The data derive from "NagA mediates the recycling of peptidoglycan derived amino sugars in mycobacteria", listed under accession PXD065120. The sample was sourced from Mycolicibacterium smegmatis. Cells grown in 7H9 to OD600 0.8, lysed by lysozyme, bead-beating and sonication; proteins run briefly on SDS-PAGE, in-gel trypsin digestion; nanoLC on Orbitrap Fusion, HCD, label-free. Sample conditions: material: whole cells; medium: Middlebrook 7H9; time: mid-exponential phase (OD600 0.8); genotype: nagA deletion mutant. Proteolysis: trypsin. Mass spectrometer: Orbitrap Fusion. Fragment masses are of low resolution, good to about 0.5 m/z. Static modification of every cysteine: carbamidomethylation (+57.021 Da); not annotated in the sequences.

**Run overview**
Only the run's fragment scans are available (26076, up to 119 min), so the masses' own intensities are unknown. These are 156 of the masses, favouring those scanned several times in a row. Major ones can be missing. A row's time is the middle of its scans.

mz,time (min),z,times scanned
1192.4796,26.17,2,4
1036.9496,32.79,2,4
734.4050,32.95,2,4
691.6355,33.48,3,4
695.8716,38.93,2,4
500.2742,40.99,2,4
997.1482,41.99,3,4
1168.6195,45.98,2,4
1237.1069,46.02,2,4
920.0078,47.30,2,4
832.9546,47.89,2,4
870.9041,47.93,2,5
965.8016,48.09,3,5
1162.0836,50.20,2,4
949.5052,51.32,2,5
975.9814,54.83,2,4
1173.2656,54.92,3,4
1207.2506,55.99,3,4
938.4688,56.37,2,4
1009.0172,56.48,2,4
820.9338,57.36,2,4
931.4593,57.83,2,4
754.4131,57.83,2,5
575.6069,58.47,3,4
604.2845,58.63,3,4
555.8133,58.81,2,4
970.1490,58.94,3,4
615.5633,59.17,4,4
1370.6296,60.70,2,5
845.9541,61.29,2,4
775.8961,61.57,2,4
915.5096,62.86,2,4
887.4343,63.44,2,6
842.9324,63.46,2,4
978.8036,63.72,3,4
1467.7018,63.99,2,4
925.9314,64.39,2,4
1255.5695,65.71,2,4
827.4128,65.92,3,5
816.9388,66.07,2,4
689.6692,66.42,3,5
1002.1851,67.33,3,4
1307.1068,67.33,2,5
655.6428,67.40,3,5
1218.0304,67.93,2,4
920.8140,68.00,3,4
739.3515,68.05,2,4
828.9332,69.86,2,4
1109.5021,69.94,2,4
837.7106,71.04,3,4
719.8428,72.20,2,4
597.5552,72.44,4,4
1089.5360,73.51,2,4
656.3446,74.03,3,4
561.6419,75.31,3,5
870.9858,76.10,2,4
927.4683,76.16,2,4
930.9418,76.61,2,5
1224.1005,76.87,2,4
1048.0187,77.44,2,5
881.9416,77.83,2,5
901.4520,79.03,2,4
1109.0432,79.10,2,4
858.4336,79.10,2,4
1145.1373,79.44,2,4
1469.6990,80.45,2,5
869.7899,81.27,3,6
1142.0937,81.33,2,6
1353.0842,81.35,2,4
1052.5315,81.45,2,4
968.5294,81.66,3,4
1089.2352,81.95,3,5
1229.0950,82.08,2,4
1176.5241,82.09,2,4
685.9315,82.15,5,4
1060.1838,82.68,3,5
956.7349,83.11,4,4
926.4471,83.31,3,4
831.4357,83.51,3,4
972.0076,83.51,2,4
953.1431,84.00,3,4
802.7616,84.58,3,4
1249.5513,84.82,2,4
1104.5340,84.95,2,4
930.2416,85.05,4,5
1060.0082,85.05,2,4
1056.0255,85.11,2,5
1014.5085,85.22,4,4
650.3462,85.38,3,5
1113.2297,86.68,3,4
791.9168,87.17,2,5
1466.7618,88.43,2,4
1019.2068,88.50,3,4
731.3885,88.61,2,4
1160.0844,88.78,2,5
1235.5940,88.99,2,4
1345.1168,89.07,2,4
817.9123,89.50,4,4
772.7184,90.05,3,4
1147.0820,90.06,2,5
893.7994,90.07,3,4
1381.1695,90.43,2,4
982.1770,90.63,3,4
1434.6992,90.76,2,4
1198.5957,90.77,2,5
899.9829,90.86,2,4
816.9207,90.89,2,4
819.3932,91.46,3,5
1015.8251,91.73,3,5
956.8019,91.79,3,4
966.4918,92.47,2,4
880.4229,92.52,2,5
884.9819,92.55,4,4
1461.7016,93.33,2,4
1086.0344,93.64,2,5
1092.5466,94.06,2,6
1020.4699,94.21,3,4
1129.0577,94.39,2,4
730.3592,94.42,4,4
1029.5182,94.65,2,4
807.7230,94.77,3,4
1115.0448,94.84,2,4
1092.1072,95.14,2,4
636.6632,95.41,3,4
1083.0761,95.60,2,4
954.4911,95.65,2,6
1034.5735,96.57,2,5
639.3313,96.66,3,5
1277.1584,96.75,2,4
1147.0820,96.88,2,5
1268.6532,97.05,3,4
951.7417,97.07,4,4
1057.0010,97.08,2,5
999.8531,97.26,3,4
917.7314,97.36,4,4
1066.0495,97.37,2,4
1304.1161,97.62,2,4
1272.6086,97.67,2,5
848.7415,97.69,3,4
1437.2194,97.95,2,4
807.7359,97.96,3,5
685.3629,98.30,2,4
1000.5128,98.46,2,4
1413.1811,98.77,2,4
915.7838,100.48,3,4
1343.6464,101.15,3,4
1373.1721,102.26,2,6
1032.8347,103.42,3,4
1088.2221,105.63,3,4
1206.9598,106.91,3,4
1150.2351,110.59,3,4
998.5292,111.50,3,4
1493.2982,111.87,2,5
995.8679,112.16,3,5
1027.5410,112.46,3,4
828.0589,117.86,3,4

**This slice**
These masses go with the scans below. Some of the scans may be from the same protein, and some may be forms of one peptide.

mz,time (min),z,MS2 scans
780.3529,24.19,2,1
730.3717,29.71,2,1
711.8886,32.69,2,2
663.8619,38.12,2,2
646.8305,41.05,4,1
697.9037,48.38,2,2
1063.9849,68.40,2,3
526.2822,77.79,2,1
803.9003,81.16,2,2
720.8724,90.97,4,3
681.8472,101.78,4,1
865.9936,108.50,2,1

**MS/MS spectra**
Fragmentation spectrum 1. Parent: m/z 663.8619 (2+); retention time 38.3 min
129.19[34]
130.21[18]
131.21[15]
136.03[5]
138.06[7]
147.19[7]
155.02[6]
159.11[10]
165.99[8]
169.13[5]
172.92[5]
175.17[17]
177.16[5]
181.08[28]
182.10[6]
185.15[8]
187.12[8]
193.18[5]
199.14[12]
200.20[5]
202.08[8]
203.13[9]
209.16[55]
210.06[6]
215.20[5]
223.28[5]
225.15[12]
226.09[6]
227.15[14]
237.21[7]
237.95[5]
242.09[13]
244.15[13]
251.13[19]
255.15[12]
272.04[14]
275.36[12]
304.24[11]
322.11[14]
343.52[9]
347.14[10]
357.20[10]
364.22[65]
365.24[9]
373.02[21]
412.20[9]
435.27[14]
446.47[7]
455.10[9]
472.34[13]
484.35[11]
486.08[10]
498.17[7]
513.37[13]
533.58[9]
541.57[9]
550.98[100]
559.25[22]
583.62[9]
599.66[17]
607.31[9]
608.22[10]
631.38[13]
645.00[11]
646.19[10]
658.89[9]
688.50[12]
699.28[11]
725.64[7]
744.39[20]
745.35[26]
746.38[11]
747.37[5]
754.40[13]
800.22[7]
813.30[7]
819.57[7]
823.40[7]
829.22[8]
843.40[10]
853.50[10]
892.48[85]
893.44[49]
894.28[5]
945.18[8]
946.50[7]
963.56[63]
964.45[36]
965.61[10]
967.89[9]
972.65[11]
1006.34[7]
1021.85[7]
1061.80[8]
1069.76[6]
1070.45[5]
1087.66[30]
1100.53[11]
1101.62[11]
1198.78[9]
Assignments:
* 175.17 = y1 +R
* 272.04 = y2 +P
* 472.34 = y4 +TV
* 559.25 = y5 +S
* 745.35 = y7 +GE
* 892.48 = y8 +F
* 963.56 = y9 +A
* 1100.53 = y10 +H
* 550.98 = y10++
* 607.31 = y11++ +L
* 227.15 = b2 +LL
* 364.22 = b3 +H
* 435.27 = b4 +A
* 255.15 = y2-NH3
* 946.50 = y9-NH3
* 209.16 = b2-H2O
* 199.14 = a2
* 365.24 = b3 M+1
* 746.38 = y7 M+1
* 893.44 = y8 M+1
* 964.45 = y9 M+1
What it could be:
#1 LLHAFGESTVPR - 99%

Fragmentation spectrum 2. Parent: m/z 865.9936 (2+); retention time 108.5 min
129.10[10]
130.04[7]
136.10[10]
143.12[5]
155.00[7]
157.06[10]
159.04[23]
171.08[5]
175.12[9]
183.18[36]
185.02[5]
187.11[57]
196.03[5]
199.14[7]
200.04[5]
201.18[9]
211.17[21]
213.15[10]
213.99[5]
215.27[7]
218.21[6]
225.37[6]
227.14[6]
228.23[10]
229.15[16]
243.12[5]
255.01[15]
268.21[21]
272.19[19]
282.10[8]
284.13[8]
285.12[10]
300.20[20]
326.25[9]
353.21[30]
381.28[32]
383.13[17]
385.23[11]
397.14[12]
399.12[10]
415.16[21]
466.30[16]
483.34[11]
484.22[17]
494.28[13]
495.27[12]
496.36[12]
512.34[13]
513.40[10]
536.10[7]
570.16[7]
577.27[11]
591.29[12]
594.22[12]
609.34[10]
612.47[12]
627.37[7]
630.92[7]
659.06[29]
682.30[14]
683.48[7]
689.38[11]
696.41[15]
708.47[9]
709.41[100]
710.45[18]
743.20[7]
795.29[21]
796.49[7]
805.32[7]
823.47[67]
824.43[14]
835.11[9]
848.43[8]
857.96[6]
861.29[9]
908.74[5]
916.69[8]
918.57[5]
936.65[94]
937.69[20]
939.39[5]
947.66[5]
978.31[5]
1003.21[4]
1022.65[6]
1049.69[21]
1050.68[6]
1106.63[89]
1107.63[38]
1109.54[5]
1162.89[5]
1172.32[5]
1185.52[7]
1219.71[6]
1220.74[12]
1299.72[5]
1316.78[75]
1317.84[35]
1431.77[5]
Assignments:
* 385.23 = y3 +LRP
* 612.47 = y6 +GAV
* 709.41 = y7 +P
* 823.47 = y8 +N
* 936.65 = y9 +L
* 1049.69 = y10 +I
* 1106.63 = y11 +G
* 1219.71 = y12 +L
* 1316.78 = y13 +P
* 659.06 = y13++
* 187.11 = b2 +DA
* 300.20 = b3 +L
* 415.16 = b4 +D
* 512.34 = b5 +P
* 682.30 = b7 +LG
* 795.29 = b8 +I
* 1022.65 = b10 +LN
* 466.30 = y4-H2O
* 918.57 = y9-H2O
* 1299.72 = y13-NH3
* 282.10 = b3-H2O
* 397.14 = b4-H2O
* 494.28 = b5-H2O
* 159.04 = a2
* 272.19 = y2 or a3
* 484.22 = y4 or a5
* 683.48 = b7 M+1
* 710.45 = y7 M+1
* 796.49 = b8 M+1
* 824.43 = y8 M+1
* 937.69 = y9 M+1
* 1050.68 = y10 M+1
* 1107.63 = y11 M+1
* 1317.84 = y13 M+1
What it could be:
#1 DALDPLGILNPGAVLRP - 99%

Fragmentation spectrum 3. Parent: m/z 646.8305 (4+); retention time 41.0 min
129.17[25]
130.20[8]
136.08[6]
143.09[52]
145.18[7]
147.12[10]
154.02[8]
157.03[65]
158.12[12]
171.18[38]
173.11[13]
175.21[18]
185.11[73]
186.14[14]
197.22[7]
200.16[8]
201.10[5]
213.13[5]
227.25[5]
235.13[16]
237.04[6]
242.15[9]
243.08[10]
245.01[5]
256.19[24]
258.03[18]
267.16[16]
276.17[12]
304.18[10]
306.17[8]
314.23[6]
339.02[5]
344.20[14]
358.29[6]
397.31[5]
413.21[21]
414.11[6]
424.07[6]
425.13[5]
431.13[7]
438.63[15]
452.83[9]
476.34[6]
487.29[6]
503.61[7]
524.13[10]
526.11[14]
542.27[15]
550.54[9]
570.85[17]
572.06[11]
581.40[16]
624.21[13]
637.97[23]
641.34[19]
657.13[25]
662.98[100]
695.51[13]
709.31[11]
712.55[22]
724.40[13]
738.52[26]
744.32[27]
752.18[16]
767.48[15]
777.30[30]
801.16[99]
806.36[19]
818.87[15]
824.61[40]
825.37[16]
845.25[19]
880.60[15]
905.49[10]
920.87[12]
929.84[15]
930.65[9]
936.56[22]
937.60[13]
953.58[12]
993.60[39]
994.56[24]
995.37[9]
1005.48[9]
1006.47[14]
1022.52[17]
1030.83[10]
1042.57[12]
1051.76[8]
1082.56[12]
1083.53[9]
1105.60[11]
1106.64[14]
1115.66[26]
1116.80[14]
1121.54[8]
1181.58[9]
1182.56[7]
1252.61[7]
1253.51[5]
Assignments:
* 147.12 = y1 +K
* 276.17 = y2 +E
* 413.21 = y3 +H
* 542.27 = y4 +E
* 641.34 = y5 +V
* 953.58 = y8 +QLA
* 1082.56 = y9 +E
* 845.25 = y14++
* 993.60 = y17++ +PAE
* 662.98 = y17+++
* 1115.66 = y19++ +ED
* 801.16 = y21+++ +AV
* 824.61 = y22+++ +A
* 185.11 = b2 +LA
* 256.19 = b3 +A
* 1181.58 = b11
* 1252.61 = b12 +A
* 752.18 = b14++ +LH
* 880.60 = b16++ +EQ
* 1022.52 = b19++ +LAV
* 157.03 = a2
* 414.11 = y3 M+1
* 1083.53 = y9 M+1
* 1182.56 = b11 M+1
* 1253.51 = b12 M+1
What it could be:
#1 LAAVEDPAEREALHEQLAVEHEK - 99%

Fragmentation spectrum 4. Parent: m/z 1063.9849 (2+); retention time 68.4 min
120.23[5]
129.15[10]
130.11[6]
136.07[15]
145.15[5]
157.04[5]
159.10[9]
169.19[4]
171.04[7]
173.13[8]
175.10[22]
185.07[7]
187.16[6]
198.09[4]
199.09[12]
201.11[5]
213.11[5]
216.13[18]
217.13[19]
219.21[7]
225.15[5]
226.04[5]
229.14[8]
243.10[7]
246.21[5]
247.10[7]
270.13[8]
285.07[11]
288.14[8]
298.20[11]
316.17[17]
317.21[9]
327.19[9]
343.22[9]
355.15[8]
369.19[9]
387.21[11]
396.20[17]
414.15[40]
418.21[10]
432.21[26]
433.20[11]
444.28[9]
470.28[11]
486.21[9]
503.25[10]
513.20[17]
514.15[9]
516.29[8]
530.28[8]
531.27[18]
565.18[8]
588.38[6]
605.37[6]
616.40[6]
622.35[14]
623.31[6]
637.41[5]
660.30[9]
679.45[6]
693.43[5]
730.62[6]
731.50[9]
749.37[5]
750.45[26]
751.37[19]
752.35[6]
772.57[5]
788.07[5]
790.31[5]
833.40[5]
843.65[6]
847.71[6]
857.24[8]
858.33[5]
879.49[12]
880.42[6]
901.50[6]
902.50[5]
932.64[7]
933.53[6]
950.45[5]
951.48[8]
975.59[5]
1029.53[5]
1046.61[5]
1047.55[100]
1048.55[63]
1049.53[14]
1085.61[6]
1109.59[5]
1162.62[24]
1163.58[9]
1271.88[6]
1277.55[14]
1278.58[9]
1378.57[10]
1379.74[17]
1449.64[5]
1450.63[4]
Assignments:
* 175.10 = y1 +R
* 246.21 = y2 +A
* 317.21 = y3 +A
* 418.21 = y4 +T
* 622.35 = y6 +GF
* 693.43 = y7 +A
* 750.45 = y8 +G
* 879.49 = y9 +E
* 950.45 = y10 +A
* 1047.55 = y11 +P
* 1162.62 = y12 +D
* 1277.55 = y13 +D
* 1378.57 = y14 +T
* 1449.64 = y15 +A
* 145.15 = b2 +SG
* 216.13 = b3 +A
* 432.21 = b5 +SE
* 531.27 = b6 +V
* 749.37 = b8 +FA
* 157.04 = y1-H2O
* 229.14 = y2-NH3
* 605.37 = y6-NH3
* 1029.53 = y11-H2O
* 198.09 = b3-H2O
* 199.09 = b3-NH3
* 285.07 = b4-H2O
* 414.15 = b5-H2O
* 513.20 = b6-H2O
* 660.30 = b7-H2O
* 731.50 = b8-H2O
* 833.40 = b9-NH3
* 503.25 = a6
* 120.23 = immonium F
* 433.20 = b5 M+1
* 623.31 = y6 M+1
* 880.42 = y9 M+1
* 1048.55 = y11 M+1
* 1163.58 = y12 M+1
* 1278.58 = y13 M+1
* 1450.63 = y15 M+1
What it could be:
#1 SGASEVFATDDPAEGAGFTAAR - 99%

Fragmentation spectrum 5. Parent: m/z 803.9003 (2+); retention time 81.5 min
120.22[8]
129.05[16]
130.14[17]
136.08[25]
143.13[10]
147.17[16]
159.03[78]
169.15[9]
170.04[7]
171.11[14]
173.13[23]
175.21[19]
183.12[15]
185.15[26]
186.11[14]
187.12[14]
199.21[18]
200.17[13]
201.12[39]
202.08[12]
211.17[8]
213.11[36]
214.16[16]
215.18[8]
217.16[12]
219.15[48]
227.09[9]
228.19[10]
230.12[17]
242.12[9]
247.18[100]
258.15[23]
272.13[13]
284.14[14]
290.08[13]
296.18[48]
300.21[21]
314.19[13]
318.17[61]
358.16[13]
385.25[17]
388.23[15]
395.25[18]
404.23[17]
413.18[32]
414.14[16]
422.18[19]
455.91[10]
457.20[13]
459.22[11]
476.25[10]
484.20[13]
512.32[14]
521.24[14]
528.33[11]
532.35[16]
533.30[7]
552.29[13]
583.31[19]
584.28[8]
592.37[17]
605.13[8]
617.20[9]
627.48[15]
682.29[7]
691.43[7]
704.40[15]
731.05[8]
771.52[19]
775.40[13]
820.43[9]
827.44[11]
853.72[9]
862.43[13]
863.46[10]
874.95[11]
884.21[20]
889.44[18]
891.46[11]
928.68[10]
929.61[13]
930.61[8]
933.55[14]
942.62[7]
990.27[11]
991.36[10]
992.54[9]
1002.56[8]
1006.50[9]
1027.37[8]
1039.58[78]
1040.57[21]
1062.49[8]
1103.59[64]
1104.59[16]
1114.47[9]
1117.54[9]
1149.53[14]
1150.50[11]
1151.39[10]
Assignments:
* 147.17 = y1 +K
* 422.18 = y4 +M(+15.99)GA
* 521.24 = y5 +V
* 592.37 = y6 +A
* 691.43 = y7 +V
* 820.43 = y8 +E
* 891.46 = y9 +A
* 1006.50 = y10 +D
* 1103.59 = y11 +P
* 247.18 = b2 +VF
* 318.17 = b3 +A
* 130.14 = y1-NH3
* 201.12 = y2-NH3
* 258.15 = y3-NH3
* 404.23 = y4-H2O
* 300.21 = b3-H2O
* 583.31 = b5-H2O
* 219.15 = a2
* 290.08 = a3
* 476.25 = a4
* 120.22 = immonium F
* 159.03 = immonium W
* 584.28 = b5-H2O M+1
* 1104.59 = y11 M+1
What it could be:
#1 VFAWPDAEVAVM(+15.99)GAK - 99%

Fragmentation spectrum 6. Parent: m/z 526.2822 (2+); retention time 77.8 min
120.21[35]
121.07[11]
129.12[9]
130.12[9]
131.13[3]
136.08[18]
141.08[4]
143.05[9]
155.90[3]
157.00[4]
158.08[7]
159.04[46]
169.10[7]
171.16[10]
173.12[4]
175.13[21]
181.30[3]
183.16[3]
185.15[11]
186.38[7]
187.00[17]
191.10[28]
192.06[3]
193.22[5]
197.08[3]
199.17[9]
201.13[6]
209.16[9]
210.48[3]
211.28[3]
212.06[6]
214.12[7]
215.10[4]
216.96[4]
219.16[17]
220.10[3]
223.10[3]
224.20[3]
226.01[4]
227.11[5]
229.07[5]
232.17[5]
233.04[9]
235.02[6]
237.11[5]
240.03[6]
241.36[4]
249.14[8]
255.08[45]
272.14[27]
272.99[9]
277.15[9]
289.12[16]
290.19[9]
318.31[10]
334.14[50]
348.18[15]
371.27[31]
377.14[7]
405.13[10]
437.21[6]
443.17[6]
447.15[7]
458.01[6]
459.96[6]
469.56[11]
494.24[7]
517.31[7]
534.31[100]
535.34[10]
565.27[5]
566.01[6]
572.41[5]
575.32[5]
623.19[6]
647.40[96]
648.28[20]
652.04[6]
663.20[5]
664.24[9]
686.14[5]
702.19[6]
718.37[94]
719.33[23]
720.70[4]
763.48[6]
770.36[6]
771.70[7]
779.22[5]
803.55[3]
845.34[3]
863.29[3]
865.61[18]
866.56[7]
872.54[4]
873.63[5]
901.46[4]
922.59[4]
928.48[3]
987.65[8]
Assignments:
* 175.13 = y1 +R
* 272.14 = y2 +P
* 371.27 = y3 +V
* 534.31 = y4 +Y
* 647.40 = y5 +L
* 718.37 = y6 +A
* 865.61 = y7 +F
* 187.00 = b2 +DA
* 334.14 = b3 +F
* 405.13 = b4 +A
* 158.08 = y1-NH3
* 169.10 = b2-H2O
* 159.04 = a2
* 377.14 = a4
* 120.21 = immonium F
* 136.08 = immonium Y
* 535.34 = y4 M+1
* 648.28 = y5 M+1
* 719.33 = y6 M+1
* 866.56 = y7 M+1
What it could be:
#1 DAFALYVPR - 99%

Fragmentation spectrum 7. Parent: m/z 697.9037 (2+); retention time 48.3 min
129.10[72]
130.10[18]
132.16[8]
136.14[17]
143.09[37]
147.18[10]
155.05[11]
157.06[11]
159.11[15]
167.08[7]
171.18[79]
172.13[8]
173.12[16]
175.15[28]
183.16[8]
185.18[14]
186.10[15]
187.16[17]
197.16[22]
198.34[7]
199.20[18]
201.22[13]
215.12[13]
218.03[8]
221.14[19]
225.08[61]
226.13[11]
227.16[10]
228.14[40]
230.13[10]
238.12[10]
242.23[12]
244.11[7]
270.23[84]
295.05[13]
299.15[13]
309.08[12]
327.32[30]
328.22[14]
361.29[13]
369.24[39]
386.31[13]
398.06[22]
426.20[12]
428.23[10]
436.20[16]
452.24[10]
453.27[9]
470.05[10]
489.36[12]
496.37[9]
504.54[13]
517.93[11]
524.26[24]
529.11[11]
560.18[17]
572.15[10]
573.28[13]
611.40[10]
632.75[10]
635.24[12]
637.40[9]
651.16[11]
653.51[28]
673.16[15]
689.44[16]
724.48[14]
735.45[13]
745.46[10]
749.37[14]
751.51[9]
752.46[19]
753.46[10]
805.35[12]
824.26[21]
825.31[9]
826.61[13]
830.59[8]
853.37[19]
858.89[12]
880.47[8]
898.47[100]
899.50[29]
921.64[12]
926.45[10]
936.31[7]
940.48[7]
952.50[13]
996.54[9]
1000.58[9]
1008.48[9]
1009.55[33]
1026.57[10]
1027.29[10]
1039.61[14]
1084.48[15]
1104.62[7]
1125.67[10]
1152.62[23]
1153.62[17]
Assignments:
* 147.18 = y1 +K
* 560.18 = y5
* 898.47 = y9
* 1026.57 = y10 +Q
* 1125.67 = y11 +V
* 171.18 = b2 +VA
* 270.23 = b3 +V
* 369.24 = b4 +V
* 129.10 = y1-H2O
* 228.14 = y2-H2O
* 428.23 = y4-H2O
* 1009.55 = y10-NH3
* 143.09 = a2
* 242.23 = a3
* 899.50 = y9 M+1
What it could be:
#1 VAVVQPGALNAEVK - 99%

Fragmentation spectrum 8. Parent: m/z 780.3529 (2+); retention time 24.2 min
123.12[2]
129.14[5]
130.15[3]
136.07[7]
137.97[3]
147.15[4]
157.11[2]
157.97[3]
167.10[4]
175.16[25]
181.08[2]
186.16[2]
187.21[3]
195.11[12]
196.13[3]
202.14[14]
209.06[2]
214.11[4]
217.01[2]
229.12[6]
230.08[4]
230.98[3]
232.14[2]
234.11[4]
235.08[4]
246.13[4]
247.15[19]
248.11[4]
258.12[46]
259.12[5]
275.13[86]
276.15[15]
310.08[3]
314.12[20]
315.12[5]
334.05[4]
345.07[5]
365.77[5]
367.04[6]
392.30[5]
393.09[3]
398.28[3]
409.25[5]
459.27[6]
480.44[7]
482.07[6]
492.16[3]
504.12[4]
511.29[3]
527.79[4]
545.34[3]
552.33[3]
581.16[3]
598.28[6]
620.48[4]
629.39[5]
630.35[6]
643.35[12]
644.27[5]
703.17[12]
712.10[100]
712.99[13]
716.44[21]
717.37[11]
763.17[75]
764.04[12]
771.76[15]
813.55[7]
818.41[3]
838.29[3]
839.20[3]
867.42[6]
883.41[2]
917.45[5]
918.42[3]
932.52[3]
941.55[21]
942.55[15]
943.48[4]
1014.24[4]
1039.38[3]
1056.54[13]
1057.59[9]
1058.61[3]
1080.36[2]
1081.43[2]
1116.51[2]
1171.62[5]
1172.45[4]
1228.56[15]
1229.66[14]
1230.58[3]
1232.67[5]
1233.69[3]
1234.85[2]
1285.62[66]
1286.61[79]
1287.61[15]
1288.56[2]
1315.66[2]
Assignments:
* 175.16 = y1 +R
* 246.13 = y2 +A
* 409.25 = y3 +Y
* 643.35 = y5 +YA
* 813.55 = y7 +AV
* 941.55 = y8 +Q
* 1056.54 = y9 +D
* 1171.62 = y10 +D
* 1228.56 = y11 +G
* 1285.62 = y12 +G
* 712.10 = y13++ +H
* 275.13 = b2 +HH
* 504.12 = b5 +GGD
* 818.41 = b8 +DQA
* 917.45 = b9 +V
* 157.11 = y1-H2O
* 229.12 = y2-NH3
* 392.30 = y3-NH3
* 314.12 = b3-H2O
* 247.15 = a2
* 1286.61 = a12
* 136.07 = immonium Y
* 644.27 = y5 M+1
* 918.42 = b9 M+1
* 942.55 = y8 M+1
* 1057.59 = y9 M+1
* 1172.45 = y10 M+1
* 1229.66 = y11 M+1
What it could be:
#1 HHGGDDQAVYAYAR - 99%

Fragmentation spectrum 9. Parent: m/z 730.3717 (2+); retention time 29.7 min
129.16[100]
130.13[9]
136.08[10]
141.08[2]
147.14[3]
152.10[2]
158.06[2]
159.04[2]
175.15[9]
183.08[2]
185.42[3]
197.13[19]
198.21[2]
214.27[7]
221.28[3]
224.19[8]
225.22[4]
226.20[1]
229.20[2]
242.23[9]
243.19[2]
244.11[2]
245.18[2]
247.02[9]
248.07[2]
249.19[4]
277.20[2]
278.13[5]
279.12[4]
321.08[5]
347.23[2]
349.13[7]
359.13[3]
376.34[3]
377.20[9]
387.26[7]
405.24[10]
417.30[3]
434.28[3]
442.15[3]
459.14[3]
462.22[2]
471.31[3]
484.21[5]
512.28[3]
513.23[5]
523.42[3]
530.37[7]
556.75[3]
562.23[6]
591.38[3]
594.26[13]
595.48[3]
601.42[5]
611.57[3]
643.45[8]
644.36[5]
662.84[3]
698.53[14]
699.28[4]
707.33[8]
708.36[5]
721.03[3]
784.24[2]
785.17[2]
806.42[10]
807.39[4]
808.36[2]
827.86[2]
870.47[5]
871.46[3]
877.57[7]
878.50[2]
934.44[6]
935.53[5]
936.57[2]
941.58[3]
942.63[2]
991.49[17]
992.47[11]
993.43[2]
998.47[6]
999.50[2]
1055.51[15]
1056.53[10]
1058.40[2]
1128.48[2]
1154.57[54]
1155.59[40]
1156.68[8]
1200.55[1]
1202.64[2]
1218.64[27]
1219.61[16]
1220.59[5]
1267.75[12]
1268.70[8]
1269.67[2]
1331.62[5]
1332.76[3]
Assignments:
* 175.15 = y1 +R
* 376.34 = y3 +NS
* 594.26 = y5 +AM(+15.99)
* 707.33 = y6 +I
* 870.47 = y7 +Y
* 941.58 = y8 +A
* 471.31 = y8++
* 998.47 = y9 +G
* 1055.51 = y10 +G
* 1218.64 = y11 +Y
* 1331.62 = y12 +I
* 242.23 = b2 +KI
* 405.24 = b3 +Y
* 158.06 = y1-NH3
* 244.11 = y2-H2O
* 359.13 = y3-NH3
* 1200.55 = y11-H2O
* 224.19 = b2-H2O
* 387.26 = b3-H2O
* 1267.75 = b12-H2O
* 214.27 = a2
* 434.28 = a4
* 377.20 = a3 or b7++
* 136.08 = immonium Y
* 871.46 = y7 M+1
* 999.50 = y9 M+1
* 1056.53 = y10 M+1
* 1219.61 = y11 M+1
* 1332.76 = y12 M+1
What it could be:
#1 KIYGGAYIAM(+15.99)NSR - 99%

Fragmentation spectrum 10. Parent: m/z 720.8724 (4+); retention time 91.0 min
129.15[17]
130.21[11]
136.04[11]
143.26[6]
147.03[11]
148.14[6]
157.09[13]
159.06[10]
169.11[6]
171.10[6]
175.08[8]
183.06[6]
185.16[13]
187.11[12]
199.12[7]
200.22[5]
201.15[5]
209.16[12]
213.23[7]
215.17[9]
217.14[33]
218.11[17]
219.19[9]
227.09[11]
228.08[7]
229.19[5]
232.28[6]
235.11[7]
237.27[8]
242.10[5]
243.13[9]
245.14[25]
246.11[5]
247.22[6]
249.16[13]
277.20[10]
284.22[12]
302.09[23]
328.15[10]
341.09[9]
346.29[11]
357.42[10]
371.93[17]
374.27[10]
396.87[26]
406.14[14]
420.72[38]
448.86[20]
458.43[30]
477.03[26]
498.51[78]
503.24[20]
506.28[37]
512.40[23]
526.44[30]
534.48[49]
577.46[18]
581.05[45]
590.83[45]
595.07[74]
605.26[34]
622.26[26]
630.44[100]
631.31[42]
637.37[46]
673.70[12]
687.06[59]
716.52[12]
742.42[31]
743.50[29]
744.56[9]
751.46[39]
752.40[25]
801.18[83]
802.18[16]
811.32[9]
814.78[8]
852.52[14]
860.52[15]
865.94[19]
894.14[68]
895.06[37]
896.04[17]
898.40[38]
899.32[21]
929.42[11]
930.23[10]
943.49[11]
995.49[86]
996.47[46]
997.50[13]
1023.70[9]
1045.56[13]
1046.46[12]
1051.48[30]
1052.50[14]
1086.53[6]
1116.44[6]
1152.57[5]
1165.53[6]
Assignments:
* 147.03 = y1 +K
* 346.29 = y3 +QA
* 247.22 = y4++ +F
* 622.26 = y5 +E
* 751.46 = y6 +E
* 898.40 = y7 +F
* 995.49 = y8 +P
* 498.51 = y8++
* 506.28 = b4
* 605.26 = b5 +V
* 742.42 = b6 +H
* 371.93 = b6++
* 477.03 = b8++ +PL
* 1051.48 = b9 +V
* 526.44 = b9++
* 595.07 = b10++ +H
* 630.44 = b11++ +A
* 687.06 = b12++ +L
* 801.18 = b14++ +LD
* 534.48 = b14+++
* 865.94 = b15++ +E
* 894.14 = b16++ +G
* 943.49 = b17++ +V
* 328.15 = y3-H2O
* 374.27 = b3-NH3
* 129.15 = a1 or y1-H2O
* 716.52 = p-H2O++++
* 136.04 = immonium Y
* 752.40 = y6 M+1
* 899.32 = y7 M+1
* 996.47 = y8 M+1
* 1052.50 = b9 M+1
What it could be:
#1 RAYDVHPLVHALLDEGVPFEEFQAK - 99%

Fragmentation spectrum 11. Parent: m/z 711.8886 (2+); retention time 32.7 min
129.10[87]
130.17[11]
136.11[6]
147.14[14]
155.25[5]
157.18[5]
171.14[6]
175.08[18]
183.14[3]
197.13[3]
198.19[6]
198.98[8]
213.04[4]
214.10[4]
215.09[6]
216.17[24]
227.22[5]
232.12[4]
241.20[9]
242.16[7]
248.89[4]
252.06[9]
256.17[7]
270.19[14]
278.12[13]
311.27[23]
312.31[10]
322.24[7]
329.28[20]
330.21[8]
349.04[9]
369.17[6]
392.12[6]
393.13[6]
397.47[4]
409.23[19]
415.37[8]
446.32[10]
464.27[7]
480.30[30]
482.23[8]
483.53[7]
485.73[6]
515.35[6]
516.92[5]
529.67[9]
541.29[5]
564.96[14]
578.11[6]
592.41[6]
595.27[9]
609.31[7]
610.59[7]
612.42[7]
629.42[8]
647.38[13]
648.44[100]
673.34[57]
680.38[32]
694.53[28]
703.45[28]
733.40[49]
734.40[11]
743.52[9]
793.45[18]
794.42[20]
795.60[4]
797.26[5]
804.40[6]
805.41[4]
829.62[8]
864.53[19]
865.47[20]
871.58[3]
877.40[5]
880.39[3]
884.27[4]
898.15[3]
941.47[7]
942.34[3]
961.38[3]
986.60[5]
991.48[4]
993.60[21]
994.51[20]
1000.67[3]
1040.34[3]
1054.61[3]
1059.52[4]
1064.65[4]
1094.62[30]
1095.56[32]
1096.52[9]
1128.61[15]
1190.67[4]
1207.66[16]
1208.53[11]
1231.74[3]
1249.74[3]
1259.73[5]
Assignments:
* 175.08 = y1 +R
* 409.23 = y3 +PH
* 480.30 = y4 +A
* 609.31 = y5 +E
* 680.38 = y6 +A
* 793.45 = y7 +L
* 864.53 = y8 +A
* 993.60 = y9 +E
* 1094.62 = y10 +T
* 1207.66 = y11 +L
* 216.17 = b2 +SK
* 329.28 = b3 +L
* 743.52 = b7
* 157.18 = y1-H2O
* 592.41 = y5-NH3
* 1190.67 = y11-NH3
* 198.19 = b2-H2O
* 311.27 = b3-H2O
* 541.29 = b5-H2O
* 612.42 = b6-H2O
* 1231.74 = b12-NH3
* 986.60 = a10
* 1208.53 = y11 M+1
What it could be:
#1 SKLTEALAEAPHR - 99%

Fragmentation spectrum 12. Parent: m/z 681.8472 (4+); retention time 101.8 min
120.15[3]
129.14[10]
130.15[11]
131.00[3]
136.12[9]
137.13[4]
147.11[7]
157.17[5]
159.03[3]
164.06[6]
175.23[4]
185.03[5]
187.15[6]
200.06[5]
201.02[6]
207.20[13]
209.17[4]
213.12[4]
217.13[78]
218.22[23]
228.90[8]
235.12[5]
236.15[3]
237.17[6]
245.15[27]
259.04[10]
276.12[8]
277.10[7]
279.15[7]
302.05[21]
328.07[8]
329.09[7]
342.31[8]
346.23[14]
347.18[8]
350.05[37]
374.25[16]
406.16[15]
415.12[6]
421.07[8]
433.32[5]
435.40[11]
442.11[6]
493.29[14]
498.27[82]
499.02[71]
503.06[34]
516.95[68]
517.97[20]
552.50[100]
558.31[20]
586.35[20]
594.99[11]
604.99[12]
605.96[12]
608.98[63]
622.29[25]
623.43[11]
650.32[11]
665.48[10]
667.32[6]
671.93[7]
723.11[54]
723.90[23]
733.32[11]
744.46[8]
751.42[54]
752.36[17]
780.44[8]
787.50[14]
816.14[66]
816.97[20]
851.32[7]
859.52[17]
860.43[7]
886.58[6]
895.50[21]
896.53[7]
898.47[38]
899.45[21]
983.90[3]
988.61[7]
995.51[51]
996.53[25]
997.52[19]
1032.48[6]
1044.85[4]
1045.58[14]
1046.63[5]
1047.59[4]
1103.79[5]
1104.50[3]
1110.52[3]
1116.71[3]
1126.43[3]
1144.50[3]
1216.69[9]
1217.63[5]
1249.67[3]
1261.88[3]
Relative to scan 10, the neutral mass is about 156.10 Da lighter. Shared peaks include scan 10's y1, y3, y5, y6, y7, y8 and y8++. Moved by the same mass, divided by the ion's charge: scan 10's b4 to 350.05 (b3 here), b6 to 586.35 (b5 here), b9 to 895.50 (b8 here), b10++ to 516.95 (b9++ here), b11++ to 552.50 (b10++ here).
Assignments:
* 147.11 = y1 +K
* 218.22 = y2 +A
* 346.23 = y3 +Q
* 493.29 = y4 +F
* 622.29 = y5 +E
* 751.42 = y6 +E
* 898.47 = y7 +F
* 995.51 = y8 +P
* 498.27 = y8++
* 235.12 = b2 +AY
* 350.05 = b3 +D
* 586.35 = b5 +VH
* 342.31 = b6++ +P
* 895.50 = b8 +LV
* 1032.48 = b9 +H
* 516.95 = b9++
* 552.50 = b10++ +A
* 1216.69 = b11 +L
* 608.98 = b11++
* 665.48 = b12++ +L
* 723.11 = b13++ +D
* 787.50 = b14++ +E
* 816.14 = b15++ +G
* 1116.71 = b20++
* 129.14 = y1-H2O
* 130.15 = y1-NH3
* 733.32 = y6-H2O
* 217.13 = b2-H2O
* 207.20 = a2
* 558.31 = a5
* 120.15 = immonium F
* 136.12 = immonium Y
* 623.43 = y5 M+1
* 752.36 = y6 M+1
* 896.53 = b8 M+1
* 899.45 = y7 M+1
* 996.53 = y8 M+1
* 1217.63 = b11 M+1
What it could be:
#1 AYDVHPLVHALLDEGVPFEEFQAK - 99%

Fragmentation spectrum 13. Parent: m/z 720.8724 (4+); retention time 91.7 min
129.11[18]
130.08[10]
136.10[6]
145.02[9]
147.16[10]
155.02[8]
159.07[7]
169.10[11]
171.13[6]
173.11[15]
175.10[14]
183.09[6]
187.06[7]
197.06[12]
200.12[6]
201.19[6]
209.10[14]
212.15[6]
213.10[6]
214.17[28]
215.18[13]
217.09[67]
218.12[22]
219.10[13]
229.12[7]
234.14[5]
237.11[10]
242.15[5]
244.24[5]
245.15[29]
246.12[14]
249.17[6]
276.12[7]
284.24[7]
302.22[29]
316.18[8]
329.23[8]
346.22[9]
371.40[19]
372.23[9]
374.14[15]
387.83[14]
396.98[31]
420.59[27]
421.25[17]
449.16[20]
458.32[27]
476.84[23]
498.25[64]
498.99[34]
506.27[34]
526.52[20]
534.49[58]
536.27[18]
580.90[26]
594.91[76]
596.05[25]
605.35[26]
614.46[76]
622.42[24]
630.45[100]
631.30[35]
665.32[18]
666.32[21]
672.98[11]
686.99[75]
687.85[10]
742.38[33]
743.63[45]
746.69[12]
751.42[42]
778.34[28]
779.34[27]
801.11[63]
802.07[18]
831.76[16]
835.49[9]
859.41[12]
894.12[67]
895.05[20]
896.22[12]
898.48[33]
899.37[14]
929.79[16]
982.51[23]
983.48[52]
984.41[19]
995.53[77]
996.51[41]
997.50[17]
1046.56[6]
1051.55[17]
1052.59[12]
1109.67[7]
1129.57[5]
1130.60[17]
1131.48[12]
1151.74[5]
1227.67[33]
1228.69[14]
Same precursor as scan 10. The peaks in common include scan 10's b16++, y1, y3, y5, y6, y7, y8 and y8++.
Assignments:
* 147.16 = y1 +K
* 346.22 = y3 +QA
* 622.42 = y5 +EF
* 751.42 = y6 +E
* 898.48 = y7 +F
* 995.53 = y8 +P
* 498.25 = y8++
* 1151.74 = y10 +GV
* 506.27 = b4
* 605.35 = b5 +V
* 742.38 = b6 +H
* 476.84 = b8++ +PL
* 1051.55 = b9 +V
* 526.52 = b9++
* 594.91 = b10++ +H
* 630.45 = b11++ +A
* 686.99 = b12++ +L
* 743.63 = b13++ +L
* 801.11 = b14++ +D
* 534.49 = b14+++
* 894.12 = b16++ +EG
* 329.23 = y3-NH3
* 129.11 = a1 or y1-H2O
* 136.10 = immonium Y
* 899.37 = y7 M+1
* 996.51 = y8 M+1
* 1052.59 = b9 M+1
What it could be:
#1 RAYDVHPLVHALLDEGVPFEEFQAK - 99%

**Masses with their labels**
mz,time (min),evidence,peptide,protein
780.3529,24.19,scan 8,HHGGDDQAVYAYAR,Mosc domain protein (A0QXZ9)
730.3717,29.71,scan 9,KIYGGAYIAM(+15.99)NSR,Propionyl-CoA carboxylase beta chain (A0R0B6)
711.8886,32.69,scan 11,SKLTEALAEAPHR,Propionyl-CoA carboxylase beta chain (A0R0B6)
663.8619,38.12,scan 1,LLHAFGESTVPR,Propionyl-CoA carboxylase beta chain (A0R0B6)
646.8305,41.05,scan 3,LAAVEDPAEREALHEQLAVEHEK,Propionyl-CoA carboxylase beta chain (A0R0B6)
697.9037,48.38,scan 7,VAVVQPGALNAEVK,Glycolate oxidase FAD-linked subunit (I7F576)
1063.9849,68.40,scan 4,SGASEVFATDDPAEGAGFTAAR,Glycolate oxidase FAD-linked subunit (I7F576)
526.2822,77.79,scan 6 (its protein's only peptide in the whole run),DAFALYVPR,Acetyltransferase (A0QNW6) (rests on one peptide)
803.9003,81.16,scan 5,VFAWPDAEVAVM(+15.99)GAK,Propionyl-CoA carboxylase beta chain (A0R0B6)
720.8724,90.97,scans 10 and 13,RAYDVHPLVHALLDEGVPFEEFQAK,Propionyl-CoA carboxylase beta chain (A0R0B6)
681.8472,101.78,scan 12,AYDVHPLVHALLDEGVPFEEFQAK,Propionyl-CoA carboxylase beta chain (A0R0B6)
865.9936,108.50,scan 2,DALDPLGILNPGAVLRP,Glycolate oxidase FAD-linked subunit (I7F576)

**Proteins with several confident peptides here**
- Scans 1, 3, 5, 9, 10, 11, 12 and 13: 7 peptides of Propionyl-CoA carboxylase beta chain (MSMEG_4329, A0R0B6). These scans cover residues 240-264, 344-355, 362-374, 381-395, 406-428 and 453-465 of its 474 residues.
- Scans 2, 4 and 7: 3 peptides of Glycolate oxidase FAD-linked subunit (MSMEI_0294, I7F576). These scans cover residues 104-117, 298-319 and 439-455 of its 455 residues.